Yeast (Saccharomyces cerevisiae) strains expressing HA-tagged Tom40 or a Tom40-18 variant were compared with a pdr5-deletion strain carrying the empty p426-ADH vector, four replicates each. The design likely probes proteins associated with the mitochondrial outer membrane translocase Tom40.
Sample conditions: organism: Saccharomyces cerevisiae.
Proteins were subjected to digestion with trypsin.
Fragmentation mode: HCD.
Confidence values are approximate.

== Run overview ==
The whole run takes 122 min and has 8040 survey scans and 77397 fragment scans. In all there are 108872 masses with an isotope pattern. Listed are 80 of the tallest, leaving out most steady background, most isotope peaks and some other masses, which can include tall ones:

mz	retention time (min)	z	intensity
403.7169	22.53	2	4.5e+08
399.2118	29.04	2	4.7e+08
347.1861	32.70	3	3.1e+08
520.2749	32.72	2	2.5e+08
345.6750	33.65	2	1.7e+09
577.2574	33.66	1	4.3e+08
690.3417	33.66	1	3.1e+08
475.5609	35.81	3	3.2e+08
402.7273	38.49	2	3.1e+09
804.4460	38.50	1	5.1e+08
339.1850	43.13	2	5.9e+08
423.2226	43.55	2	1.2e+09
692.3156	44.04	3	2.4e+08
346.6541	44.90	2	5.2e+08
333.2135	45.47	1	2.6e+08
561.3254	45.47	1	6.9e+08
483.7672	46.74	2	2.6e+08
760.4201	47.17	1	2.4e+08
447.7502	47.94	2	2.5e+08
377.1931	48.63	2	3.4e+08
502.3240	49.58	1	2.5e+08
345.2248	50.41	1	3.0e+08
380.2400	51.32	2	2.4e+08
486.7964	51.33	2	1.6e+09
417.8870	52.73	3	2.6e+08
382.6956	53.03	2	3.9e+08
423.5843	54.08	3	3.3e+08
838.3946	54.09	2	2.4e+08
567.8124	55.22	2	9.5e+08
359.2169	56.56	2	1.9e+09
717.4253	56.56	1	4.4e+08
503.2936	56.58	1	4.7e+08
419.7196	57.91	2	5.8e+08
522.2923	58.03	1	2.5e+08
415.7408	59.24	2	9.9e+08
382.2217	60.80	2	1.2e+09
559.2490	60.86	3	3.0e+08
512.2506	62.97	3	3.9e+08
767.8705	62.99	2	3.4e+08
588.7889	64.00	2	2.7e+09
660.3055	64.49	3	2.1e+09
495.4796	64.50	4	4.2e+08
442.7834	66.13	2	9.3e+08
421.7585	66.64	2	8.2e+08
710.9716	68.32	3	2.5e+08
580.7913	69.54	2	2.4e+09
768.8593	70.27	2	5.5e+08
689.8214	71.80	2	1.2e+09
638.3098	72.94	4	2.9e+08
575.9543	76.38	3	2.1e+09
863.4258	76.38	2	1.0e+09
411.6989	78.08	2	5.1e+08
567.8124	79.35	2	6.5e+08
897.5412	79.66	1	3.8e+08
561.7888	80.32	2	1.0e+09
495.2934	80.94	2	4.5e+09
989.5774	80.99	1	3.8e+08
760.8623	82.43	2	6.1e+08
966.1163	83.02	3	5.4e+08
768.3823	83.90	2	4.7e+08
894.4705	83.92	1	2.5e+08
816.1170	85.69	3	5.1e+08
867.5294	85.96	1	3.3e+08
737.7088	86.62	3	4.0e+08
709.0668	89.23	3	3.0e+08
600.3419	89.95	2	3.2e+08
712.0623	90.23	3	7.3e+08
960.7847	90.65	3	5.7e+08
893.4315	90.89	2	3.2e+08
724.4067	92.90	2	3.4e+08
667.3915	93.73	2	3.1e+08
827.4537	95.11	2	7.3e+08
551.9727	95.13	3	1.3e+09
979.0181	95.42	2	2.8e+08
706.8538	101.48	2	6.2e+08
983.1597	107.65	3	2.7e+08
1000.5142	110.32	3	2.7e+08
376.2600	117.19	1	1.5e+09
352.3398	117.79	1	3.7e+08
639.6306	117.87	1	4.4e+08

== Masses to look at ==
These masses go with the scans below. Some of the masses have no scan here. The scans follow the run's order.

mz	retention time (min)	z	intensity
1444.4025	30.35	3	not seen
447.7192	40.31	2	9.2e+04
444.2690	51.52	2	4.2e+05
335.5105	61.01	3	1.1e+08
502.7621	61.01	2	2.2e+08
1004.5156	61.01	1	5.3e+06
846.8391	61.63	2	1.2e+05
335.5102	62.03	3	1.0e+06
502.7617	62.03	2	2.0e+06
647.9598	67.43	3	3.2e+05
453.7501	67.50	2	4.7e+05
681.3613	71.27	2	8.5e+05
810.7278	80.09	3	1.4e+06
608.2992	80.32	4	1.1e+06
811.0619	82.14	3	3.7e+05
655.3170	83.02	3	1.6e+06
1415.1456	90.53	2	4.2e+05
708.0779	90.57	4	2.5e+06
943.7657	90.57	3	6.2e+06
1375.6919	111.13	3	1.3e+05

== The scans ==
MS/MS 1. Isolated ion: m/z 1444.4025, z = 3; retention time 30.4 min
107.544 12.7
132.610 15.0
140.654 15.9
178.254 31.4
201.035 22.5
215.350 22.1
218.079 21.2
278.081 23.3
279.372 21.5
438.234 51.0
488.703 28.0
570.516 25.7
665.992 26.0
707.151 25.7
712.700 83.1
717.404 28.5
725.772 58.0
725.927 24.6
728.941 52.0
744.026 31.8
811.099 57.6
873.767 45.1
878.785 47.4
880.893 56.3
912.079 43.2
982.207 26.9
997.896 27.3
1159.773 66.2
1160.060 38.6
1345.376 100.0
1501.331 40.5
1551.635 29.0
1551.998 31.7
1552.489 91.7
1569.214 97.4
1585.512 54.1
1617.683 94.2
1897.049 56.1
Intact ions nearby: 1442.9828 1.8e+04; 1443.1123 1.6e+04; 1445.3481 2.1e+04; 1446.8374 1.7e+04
Call: unknown

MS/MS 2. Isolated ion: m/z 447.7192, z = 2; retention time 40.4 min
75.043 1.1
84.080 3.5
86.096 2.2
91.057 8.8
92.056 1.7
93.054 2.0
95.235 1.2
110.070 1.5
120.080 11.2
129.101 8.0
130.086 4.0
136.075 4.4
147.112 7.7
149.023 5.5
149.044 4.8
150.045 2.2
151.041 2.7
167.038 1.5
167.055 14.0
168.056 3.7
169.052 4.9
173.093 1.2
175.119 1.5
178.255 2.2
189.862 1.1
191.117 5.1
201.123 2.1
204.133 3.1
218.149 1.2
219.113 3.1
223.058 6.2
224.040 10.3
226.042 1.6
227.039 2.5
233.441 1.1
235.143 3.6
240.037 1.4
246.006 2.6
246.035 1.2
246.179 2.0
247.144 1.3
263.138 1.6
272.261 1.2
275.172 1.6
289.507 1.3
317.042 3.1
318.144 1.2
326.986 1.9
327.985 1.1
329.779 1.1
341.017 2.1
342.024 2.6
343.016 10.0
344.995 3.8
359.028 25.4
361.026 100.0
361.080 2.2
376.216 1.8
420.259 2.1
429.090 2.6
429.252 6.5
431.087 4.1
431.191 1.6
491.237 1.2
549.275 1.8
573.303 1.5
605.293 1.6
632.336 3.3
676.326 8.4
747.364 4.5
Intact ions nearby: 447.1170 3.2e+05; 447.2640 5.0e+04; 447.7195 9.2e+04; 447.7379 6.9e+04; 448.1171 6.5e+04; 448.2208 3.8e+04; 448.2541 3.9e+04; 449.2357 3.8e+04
Call: FAANDTQK
Reliability: good, 90%
Marked peaks:
imm(K-NH3) 84.080
imm(F) 120.080
y1-H2O 129.101
y1-NH3 130.086
y1 147.112
a2 191.117
b2 219.113
y2 275.172
y3 376.216
y4 491.237
y5 605.293
y6 676.326
y7 747.364

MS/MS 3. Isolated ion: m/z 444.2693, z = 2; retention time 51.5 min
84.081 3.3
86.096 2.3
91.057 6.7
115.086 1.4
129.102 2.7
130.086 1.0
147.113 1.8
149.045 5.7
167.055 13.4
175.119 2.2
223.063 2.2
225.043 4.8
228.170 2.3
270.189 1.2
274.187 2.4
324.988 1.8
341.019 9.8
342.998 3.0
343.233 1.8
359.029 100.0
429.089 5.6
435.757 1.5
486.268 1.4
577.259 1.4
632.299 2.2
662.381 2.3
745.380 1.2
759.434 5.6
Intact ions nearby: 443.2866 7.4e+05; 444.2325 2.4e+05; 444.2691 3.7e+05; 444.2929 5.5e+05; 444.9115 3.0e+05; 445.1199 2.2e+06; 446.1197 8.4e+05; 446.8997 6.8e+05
Call: KPSLLSSR
Reliability: good, 90%
Marked peaks:
imm(K-NH3) 84.081
imm(L/I) 86.096
y1 175.119
precursor-NH3 2+ 435.757
y6 662.381
y7 759.434

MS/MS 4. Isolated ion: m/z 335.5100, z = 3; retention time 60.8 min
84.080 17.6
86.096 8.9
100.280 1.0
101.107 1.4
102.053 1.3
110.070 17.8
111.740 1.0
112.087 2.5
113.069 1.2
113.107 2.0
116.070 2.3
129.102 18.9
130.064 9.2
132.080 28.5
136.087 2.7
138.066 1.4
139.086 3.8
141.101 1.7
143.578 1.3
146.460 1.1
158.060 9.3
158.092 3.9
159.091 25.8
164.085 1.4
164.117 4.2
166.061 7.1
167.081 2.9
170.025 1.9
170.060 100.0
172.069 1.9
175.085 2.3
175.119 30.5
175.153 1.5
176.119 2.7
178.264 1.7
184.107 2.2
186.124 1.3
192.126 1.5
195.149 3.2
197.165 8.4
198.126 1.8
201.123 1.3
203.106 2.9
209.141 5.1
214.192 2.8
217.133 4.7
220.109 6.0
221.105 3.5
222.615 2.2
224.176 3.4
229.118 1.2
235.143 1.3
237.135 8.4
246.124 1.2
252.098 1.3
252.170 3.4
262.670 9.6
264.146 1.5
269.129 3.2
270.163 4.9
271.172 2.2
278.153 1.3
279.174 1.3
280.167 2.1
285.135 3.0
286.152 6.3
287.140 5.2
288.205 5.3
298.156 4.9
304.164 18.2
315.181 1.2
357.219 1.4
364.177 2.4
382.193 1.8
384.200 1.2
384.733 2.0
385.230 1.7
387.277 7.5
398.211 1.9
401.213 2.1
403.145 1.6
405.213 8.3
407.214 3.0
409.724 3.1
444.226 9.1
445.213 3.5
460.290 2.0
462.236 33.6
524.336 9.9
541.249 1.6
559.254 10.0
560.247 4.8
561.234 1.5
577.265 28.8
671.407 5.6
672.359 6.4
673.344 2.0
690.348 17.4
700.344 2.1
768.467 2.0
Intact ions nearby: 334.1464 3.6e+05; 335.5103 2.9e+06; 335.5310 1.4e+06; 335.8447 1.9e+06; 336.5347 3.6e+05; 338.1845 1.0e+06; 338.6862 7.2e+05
Call: WKIDGTER
Reliability: firm, 99%
Marked peaks:
imm(K-NH3) 84.080
imm(L/I) 86.096
imm(K) 101.107
imm(R-NH3) 112.087
y2-H2O 2+ 143.578
b2 2+ 158.092
imm(W) 159.091
y1 175.119
y3 2+ 203.106
y4-H2O 2+ 222.615
y2-H2O 286.152
y2-NH3 287.140
b2-NH3 298.156
y2 304.164
b2 315.181
y7-NH3 2+ 401.213
y3 405.213
y7 2+ 409.724
y4-H2O 444.226
y4-NH3 445.213
y4 462.236
y5-H2O 559.254
y5 577.265
y6 690.348

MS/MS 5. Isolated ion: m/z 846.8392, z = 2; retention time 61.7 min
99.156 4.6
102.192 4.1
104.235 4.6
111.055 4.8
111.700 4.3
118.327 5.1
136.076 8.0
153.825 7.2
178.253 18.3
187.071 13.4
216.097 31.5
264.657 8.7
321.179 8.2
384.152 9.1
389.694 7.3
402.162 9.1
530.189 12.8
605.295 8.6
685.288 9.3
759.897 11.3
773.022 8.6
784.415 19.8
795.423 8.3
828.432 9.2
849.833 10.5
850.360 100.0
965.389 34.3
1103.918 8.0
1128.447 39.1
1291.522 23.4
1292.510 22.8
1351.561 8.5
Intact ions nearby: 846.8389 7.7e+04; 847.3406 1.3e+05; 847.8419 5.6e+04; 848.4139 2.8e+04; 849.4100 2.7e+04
Call: ADSQYYDPC[+71.0371]EESSK
Reliability: good, 90%
Marked peaks:
imm(Y) 136.076
b2 187.071
internal-SQ 216.097
y3 321.179
b4-H2O 384.152
b4 402.162
internal-PC[+71.0371]EE 530.189
y7 850.360
y8 965.389
y9 1128.447
y10 1291.522

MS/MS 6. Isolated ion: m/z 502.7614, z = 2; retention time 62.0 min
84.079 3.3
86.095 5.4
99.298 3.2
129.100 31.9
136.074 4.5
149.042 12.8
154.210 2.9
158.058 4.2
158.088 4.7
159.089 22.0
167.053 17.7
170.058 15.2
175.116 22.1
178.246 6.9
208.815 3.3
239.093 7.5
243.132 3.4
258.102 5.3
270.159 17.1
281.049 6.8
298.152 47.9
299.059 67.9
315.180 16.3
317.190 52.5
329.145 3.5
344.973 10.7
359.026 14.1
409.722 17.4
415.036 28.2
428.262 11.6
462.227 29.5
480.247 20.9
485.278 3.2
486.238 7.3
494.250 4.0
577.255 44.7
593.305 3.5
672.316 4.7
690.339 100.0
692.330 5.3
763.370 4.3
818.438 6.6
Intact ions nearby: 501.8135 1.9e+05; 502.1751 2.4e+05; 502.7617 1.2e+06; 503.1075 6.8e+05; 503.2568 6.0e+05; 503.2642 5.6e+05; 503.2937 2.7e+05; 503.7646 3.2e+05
Same neutral mass as scan 4, in a different charge state. The peaks in common include scan 4's b2, y1, y4, y5, y6 and y7 2+.
Call: WKIDGTER
Reliability: firm, 99%
Marked peaks:
imm(K-NH3) 84.079
imm(L/I) 86.095
imm(W) 159.089
y1 175.116
b2-NH3 298.152
b2 315.180
y7 2+ 409.722
b3 428.262
y4 462.227
precursor-NH3 2+ 494.250
y5 577.255
y6 690.339
y7 818.438

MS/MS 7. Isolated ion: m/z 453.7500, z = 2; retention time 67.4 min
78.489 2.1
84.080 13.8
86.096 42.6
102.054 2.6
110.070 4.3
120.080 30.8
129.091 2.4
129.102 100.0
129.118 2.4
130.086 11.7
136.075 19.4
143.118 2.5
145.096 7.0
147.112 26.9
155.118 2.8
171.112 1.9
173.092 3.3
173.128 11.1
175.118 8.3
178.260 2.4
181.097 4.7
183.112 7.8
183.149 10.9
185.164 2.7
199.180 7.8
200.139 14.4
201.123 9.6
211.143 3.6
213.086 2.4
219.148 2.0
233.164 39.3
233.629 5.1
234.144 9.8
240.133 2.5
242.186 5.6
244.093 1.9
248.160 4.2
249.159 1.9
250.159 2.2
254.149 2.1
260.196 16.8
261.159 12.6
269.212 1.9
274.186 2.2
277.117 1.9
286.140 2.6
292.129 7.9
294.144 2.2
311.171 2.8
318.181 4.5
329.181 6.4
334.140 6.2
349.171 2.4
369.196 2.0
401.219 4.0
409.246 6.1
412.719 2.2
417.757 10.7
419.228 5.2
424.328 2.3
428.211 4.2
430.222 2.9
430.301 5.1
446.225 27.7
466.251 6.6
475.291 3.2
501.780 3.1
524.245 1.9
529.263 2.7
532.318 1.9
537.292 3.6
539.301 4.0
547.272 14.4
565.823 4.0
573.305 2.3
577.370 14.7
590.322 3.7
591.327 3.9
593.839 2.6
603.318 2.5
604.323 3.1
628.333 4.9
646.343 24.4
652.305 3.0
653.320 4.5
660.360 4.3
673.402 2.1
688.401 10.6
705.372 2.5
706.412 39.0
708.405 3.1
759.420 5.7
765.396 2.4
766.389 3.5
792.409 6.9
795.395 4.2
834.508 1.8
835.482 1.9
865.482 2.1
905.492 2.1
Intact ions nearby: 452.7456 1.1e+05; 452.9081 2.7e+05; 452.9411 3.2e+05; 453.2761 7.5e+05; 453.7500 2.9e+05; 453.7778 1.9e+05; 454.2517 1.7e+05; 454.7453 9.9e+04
Call: FLVTPDSK
Reliability: firm, 99%
Marked peaks:
imm(K-NH3) 84.080
imm(L/I) 86.096
imm(F) 120.080
y1-H2O 129.102
y1-NH3 130.086
y1 147.112
a2 233.164
y2 234.144
b2 261.159
y3 349.171
y4-H2O 428.211
y4 446.225
y5-H2O 529.263
y5 547.272
y6-H2O 628.333
y6 646.343
y7 759.420

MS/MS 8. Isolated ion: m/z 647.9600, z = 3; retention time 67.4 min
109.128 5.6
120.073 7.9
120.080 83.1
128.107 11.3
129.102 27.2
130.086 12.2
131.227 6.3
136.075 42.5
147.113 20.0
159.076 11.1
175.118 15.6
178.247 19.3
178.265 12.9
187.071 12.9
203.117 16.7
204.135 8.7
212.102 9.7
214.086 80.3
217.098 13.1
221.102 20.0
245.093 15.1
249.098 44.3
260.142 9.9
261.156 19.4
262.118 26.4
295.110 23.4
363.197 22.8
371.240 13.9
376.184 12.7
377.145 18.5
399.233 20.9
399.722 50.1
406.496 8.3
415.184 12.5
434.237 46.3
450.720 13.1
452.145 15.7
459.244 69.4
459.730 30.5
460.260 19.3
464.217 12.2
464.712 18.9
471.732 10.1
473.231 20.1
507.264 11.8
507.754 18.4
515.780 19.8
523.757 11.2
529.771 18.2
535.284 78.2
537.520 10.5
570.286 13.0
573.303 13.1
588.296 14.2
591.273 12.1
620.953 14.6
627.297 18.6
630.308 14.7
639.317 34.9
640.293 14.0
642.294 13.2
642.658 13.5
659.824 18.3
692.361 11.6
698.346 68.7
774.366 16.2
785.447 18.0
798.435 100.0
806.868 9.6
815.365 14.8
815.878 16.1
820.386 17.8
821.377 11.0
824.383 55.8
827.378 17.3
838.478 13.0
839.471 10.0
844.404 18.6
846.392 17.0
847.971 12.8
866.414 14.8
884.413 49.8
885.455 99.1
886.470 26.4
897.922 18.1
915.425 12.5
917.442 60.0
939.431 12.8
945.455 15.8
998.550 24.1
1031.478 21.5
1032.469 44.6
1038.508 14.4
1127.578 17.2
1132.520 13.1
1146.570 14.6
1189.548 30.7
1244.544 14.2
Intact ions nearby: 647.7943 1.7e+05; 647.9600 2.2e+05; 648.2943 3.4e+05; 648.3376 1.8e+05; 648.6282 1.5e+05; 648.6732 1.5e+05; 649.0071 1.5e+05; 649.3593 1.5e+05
Call: FM(+15.99)TNDKGTFGEYTASTR
Reliability: firm, 99%
Marked peaks:
imm(F) 120.080
imm(Y) 136.075
y1 175.118
b2 295.110
y3 363.197
y4 434.237
y5 535.284
precursor-NH3 3+ 642.294
y6 698.346
y15-H2O 2+ 815.365
y15-NH3 2+ 815.878
y15 2+ 824.383
y7 827.378
y8-H2O 866.414
y8 884.413
y9 1031.478
y10 1132.520
y11 1189.548
b11 1244.544

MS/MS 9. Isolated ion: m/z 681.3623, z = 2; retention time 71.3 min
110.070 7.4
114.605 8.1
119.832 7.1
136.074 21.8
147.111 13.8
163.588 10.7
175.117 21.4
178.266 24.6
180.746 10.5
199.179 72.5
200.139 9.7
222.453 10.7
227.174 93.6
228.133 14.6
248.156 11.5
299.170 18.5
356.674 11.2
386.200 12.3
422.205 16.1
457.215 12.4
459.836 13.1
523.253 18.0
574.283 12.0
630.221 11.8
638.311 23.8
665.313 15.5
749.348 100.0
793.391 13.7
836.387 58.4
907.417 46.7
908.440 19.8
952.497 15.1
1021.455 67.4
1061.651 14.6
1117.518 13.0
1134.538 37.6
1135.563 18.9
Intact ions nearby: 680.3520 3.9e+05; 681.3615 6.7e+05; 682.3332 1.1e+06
Call: LLINASPETC[+71.0371]TK with an M+1 precursor
Reliability: good, 90%
Marked peaks:
y1 147.111
a2 199.179
internal-IN-CO 200.139
b2 227.174
internal-IN 228.133
y2 248.156
internal-INA 299.170
internal-INAS 386.200
y3 422.205
y4 523.253
y6 749.348
y7 836.387
y8 907.417
y9 1021.455
y10-NH3 1117.518
y10 1134.538

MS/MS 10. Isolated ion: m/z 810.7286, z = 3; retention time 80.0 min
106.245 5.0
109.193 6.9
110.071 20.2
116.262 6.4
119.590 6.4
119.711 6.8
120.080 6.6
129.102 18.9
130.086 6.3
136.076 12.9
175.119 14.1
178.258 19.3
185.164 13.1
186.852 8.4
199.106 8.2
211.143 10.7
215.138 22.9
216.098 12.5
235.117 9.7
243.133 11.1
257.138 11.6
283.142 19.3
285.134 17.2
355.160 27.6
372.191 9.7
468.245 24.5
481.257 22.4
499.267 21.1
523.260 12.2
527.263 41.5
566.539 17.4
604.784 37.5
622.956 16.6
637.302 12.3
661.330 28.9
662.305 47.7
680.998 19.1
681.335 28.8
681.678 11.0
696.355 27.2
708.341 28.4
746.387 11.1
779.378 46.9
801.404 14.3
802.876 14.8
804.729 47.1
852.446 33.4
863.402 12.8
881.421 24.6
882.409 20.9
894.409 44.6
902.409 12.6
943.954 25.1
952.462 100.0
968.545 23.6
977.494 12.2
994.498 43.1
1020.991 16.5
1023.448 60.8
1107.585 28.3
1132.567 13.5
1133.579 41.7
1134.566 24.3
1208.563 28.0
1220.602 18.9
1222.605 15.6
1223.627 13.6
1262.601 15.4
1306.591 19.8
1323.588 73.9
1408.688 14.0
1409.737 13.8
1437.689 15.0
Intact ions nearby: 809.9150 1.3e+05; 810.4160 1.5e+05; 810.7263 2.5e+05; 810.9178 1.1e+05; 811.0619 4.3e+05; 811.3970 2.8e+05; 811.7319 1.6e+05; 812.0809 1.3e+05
Call: ELFHPEQLIN(+0.98)GKEDAANNYAR
Reliability: firm, 99%
Marked peaks:
imm(H) 110.071
imm(F) 120.080
imm(Y) 136.076
y1 175.119
a2 215.138
internal-HP 235.117
b2 243.133
internal-FH-CO 257.138
internal-FH 285.134
internal-PEQ 355.160
b3-H2O 372.191
internal-PEQL 468.245
a4 499.267
y4 523.260
b4 527.263
y11 2+ 604.784
y5 637.302
y12 2+ 662.305
y18 3+ 680.998
y18 3+ M+1 681.335
internal-PEQLIN(+0.98) 696.355
y6 708.341
y7 779.378
precursor-H2O 3+ 804.729
b7-H2O 863.402
b7 881.421
y8 894.409
y17-NH3 2+ 943.954
y17 2+ 952.462
b8 994.498
y18 2+ 1020.991
y9 1023.448
b9 1107.585
y11 1208.563
b10 1222.605
b11-NH3 1262.601
y12 1323.588

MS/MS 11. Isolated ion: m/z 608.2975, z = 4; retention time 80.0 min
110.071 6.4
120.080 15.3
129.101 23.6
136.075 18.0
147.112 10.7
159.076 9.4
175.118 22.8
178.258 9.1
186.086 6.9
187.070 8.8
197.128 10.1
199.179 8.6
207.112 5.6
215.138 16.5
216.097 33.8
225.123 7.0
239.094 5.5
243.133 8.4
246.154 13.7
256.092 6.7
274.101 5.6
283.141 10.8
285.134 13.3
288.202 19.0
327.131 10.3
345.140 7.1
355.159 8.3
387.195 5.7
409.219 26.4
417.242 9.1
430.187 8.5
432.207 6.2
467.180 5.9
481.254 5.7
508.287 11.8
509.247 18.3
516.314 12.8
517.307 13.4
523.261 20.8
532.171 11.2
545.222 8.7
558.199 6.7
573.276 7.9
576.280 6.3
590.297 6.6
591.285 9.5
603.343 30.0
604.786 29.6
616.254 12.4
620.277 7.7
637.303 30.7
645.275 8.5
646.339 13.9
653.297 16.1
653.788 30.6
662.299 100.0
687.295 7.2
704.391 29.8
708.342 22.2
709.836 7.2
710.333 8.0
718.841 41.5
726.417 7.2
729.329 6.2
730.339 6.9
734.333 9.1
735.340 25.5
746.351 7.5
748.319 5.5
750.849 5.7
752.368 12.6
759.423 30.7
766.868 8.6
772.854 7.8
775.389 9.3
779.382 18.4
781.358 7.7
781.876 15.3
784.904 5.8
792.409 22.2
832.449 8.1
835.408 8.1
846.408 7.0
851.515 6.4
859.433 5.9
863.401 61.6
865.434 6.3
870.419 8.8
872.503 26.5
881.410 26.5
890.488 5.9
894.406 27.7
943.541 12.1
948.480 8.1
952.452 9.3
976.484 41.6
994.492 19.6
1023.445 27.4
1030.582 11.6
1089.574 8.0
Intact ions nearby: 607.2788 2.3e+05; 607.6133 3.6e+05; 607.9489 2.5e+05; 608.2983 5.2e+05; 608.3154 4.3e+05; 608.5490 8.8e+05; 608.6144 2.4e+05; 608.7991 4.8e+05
Same neutral mass as scan 10, at another charge and at about the same time. The peaks in common include that scan's y5, y6, y7, y8, y9, y11 2+, y12 2+ and y17 2+.
Call: ELFHPEQLIN(+0.98)GKEDAANNYAR
Reliability: firm, 99%
Marked peaks:
imm(H) 110.071
imm(F) 120.080
imm(Y) 136.075
internal-DA-CO 159.076
y1 175.118
internal-AN 186.086
internal-DA 187.070
a2 215.138
b2-H2O 225.123
b2 243.133
y2 246.154
internal-FH 285.134
internal-PEQ 355.159
y3 409.219
b7-H2O 2+ 432.207
b4-H2O 509.247
y4 523.261
y10 2+ 576.280
y11 2+ 604.786
y5-NH3 620.277
y5 637.303
y12-H2O 2+ 653.297
y12-NH3 2+ 653.788
y12 2+ 662.299
y6 708.342
y13-H2O 2+ 709.836
y13-NH3 2+ 710.333
y13 2+ 718.841
b6-H2O 735.340
y14-NH3 2+ 766.868
y14 2+ 775.389
y7 779.382
b7-H2O 863.401
b7 881.410
y8 894.406
y17 2+ 952.452
b8-H2O 976.484
b8 994.492
y9 1023.445
b9-H2O 1089.574

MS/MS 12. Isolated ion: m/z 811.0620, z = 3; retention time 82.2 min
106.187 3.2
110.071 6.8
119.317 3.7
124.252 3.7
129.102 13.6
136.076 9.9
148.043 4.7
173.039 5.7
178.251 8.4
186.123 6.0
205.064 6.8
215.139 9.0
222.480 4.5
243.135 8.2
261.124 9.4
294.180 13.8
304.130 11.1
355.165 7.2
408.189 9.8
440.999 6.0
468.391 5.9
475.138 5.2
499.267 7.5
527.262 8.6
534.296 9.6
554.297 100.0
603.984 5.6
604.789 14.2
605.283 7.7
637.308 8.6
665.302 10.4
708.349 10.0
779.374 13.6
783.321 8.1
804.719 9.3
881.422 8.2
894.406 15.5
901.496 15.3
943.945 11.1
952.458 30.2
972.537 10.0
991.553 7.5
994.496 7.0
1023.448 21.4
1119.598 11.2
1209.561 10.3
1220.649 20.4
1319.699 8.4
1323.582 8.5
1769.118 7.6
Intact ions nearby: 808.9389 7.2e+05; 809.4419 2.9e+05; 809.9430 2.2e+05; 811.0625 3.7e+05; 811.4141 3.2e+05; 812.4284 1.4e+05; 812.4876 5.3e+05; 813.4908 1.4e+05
Call: ELFHPEQLIN(+0.98)GKEDAANNYAR with an M+1 precursor
Reliability: good, 90%
Marked peaks:
imm(H) 110.071
imm(Y) 136.076
internal-GK 186.123
a2 215.139
b2 243.135
a4 499.267
b4 527.262
b9 2+ 554.297
y11 2+ 604.789
y5 637.308
y6 708.349
y7 779.374
precursor-H2O 3+ 804.719
b7 881.422
y8 894.406
y17-NH3 2+ 943.945
y17 2+ 952.458
b8 994.496
y9 1023.448
y12 1323.582

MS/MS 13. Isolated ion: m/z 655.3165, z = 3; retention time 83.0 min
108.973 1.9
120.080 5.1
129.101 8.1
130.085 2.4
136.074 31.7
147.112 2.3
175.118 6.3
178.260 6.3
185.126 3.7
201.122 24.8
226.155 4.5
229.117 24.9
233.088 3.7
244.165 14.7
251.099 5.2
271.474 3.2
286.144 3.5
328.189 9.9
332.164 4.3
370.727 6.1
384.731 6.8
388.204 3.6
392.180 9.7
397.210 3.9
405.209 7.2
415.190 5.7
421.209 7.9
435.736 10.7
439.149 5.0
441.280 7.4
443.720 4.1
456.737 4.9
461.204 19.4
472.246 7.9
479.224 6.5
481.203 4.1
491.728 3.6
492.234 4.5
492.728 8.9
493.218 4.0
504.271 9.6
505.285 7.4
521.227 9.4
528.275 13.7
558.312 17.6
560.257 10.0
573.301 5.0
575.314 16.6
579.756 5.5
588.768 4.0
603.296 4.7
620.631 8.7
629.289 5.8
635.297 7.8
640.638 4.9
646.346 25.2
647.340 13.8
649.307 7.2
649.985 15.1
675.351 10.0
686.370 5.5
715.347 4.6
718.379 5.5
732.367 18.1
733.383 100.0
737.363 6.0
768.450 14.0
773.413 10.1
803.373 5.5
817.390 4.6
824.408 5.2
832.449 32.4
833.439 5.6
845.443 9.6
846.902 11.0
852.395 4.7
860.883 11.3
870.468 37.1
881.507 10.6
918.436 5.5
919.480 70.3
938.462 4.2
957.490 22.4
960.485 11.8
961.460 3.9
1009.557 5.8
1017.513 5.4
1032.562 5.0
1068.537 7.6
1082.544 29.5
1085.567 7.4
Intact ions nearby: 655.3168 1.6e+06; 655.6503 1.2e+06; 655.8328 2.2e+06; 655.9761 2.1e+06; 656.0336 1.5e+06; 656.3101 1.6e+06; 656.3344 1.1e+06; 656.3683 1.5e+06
Call: REEIFGLDTYAAGSTSPK with a sodium ion in place of a proton (+21.982 Da) (unlocalised)
Reliability: good, 90%
Marked peaks:
imm(F) 120.080
y1-H2O 129.101
y1-NH3 130.085
imm(Y) 136.074
y1 147.112
y2-H2O 226.155
y2 244.165
b3 415.190
b8 2+ 491.728
b4 528.275
y11 2+ 560.257
y7 647.340
precursor-H2O 3+ 649.307
b5 675.351
b6-NH3 715.347
y8 718.379
b6 732.367
b15 2+ 817.390
b7 845.443
b16-NH3 2+ 852.395
b16 2+ 860.883

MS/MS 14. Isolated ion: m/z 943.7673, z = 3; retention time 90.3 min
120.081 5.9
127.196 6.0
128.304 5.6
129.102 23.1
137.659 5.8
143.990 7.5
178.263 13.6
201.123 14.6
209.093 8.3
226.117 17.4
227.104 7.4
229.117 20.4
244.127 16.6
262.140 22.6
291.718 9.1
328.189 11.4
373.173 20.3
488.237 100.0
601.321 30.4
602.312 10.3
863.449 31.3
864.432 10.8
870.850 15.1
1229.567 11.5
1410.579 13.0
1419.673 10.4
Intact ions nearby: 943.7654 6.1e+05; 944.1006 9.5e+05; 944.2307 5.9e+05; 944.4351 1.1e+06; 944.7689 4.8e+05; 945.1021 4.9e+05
Call: DKEFSDDLDDDDSKDIIYVLPEDK
Reliability: good, 90%
Marked peaks:
imm(F) 120.081
y1-H2O 129.102
internal-DL-CO 201.123
b2-H2O 226.117
b2-NH3 227.104
internal-DL 229.117
b2 244.127
y2 262.140
b3 373.173
y4 488.237
y5 601.321
y7 863.449
b15 2+ 870.850

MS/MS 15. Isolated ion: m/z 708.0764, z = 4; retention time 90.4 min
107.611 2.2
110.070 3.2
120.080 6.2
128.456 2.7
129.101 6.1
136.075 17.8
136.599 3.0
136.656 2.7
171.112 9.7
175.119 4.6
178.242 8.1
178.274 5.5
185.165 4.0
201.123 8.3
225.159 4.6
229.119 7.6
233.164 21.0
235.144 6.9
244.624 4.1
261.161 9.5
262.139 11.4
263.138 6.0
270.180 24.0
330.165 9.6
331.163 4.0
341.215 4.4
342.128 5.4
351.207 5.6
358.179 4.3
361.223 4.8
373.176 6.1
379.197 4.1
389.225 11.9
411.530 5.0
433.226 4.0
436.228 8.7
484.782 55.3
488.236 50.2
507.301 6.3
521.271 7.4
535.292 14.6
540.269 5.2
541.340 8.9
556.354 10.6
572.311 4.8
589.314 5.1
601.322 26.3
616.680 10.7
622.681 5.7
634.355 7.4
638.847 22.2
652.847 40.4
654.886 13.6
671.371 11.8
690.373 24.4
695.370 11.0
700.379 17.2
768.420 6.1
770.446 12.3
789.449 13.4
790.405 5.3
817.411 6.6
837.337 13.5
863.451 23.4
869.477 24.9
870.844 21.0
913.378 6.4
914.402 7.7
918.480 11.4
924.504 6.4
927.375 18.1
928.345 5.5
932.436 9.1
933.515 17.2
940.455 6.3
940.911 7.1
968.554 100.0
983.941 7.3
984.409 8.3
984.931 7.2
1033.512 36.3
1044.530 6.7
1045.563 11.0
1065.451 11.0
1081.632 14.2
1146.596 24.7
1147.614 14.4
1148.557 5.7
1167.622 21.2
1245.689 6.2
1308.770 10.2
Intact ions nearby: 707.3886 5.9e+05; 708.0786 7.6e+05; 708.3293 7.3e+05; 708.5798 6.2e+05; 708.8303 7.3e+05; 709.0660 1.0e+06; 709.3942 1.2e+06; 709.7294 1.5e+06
The same neutral mass as scan 14, at another charge and at about the same time. Recurring here: scan 14's b3, b15 2+, y2, y4, y5 and y7.
Call: DKEFSDDLDDDDSKDIIYVLPEDK
Reliability: good, 90%
Marked peaks:
imm(F) 120.080
imm(Y) 136.075
y4 2+ 244.624
y2 262.139
internal-DSK 331.163
b3 373.176
y4 488.236
y5 601.322
y6 700.379
b7 837.337
y7 863.451
b15 2+ 870.844
b16 2+ 927.375
y16 2+ 940.455
b17 2+ 983.941
b9 1065.451

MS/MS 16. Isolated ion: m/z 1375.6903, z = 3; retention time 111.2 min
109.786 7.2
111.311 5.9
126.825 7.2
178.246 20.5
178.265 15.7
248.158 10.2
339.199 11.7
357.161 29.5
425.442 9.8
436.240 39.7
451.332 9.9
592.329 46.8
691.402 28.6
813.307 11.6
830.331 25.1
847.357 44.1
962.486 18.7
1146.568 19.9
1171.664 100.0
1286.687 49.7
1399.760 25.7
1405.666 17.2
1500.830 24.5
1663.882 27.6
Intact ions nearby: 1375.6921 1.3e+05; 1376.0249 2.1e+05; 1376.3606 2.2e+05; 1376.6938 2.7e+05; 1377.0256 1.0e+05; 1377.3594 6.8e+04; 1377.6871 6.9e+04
Call: DTLNAM(+15.99)NAPLQGYPTELFPMQLYTLDPLGNVVGVTSTK
Reliability: good, 90%
Marked peaks:
y2 248.158
internal-PLQ 339.199
internal-PMQ 357.161
y4 436.240
y6 592.329
y7 691.402
b8-NH3 830.331
b8 847.357
y12 1171.664
y13 1286.687
y14 1399.760
y15 1500.830
y16 1663.882

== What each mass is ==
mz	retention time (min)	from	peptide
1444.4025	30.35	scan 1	not assigned
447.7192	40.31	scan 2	FAANDTQK
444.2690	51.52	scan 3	KPSLLSSR
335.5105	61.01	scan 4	WKIDGTER
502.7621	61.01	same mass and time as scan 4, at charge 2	WKIDGTER
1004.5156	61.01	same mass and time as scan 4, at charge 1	WKIDGTER
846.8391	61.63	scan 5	ADSQYYDPC[+71.0371]EESSK
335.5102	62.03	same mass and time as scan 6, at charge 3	WKIDGTER
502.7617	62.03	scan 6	WKIDGTER
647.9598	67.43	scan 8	FM(+15.99)TNDKGTFGEYTASTR
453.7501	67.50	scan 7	FLVTPDSK
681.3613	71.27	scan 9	LLINASPETC[+71.0371]TK with an M+1 precursor
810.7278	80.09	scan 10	ELFHPEQLIN(+0.98)GKEDAANNYAR
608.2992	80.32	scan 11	ELFHPEQLIN(+0.98)GKEDAANNYAR
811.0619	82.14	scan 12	ELFHPEQLIN(+0.98)GKEDAANNYAR with an M+1 precursor
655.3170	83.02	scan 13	REEIFGLDTYAAGSTSPK with a sodium ion in place of a proton (+21.982 Da) (unlocalised)
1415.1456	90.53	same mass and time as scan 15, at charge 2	DKEFSDDLDDDDSKDIIYVLPEDK
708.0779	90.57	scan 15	DKEFSDDLDDDDSKDIIYVLPEDK
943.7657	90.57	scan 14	DKEFSDDLDDDDSKDIIYVLPEDK
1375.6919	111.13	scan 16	DTLNAM(+15.99)NAPLQGYPTELFPMQLYTLDPLGNVVGVTSTK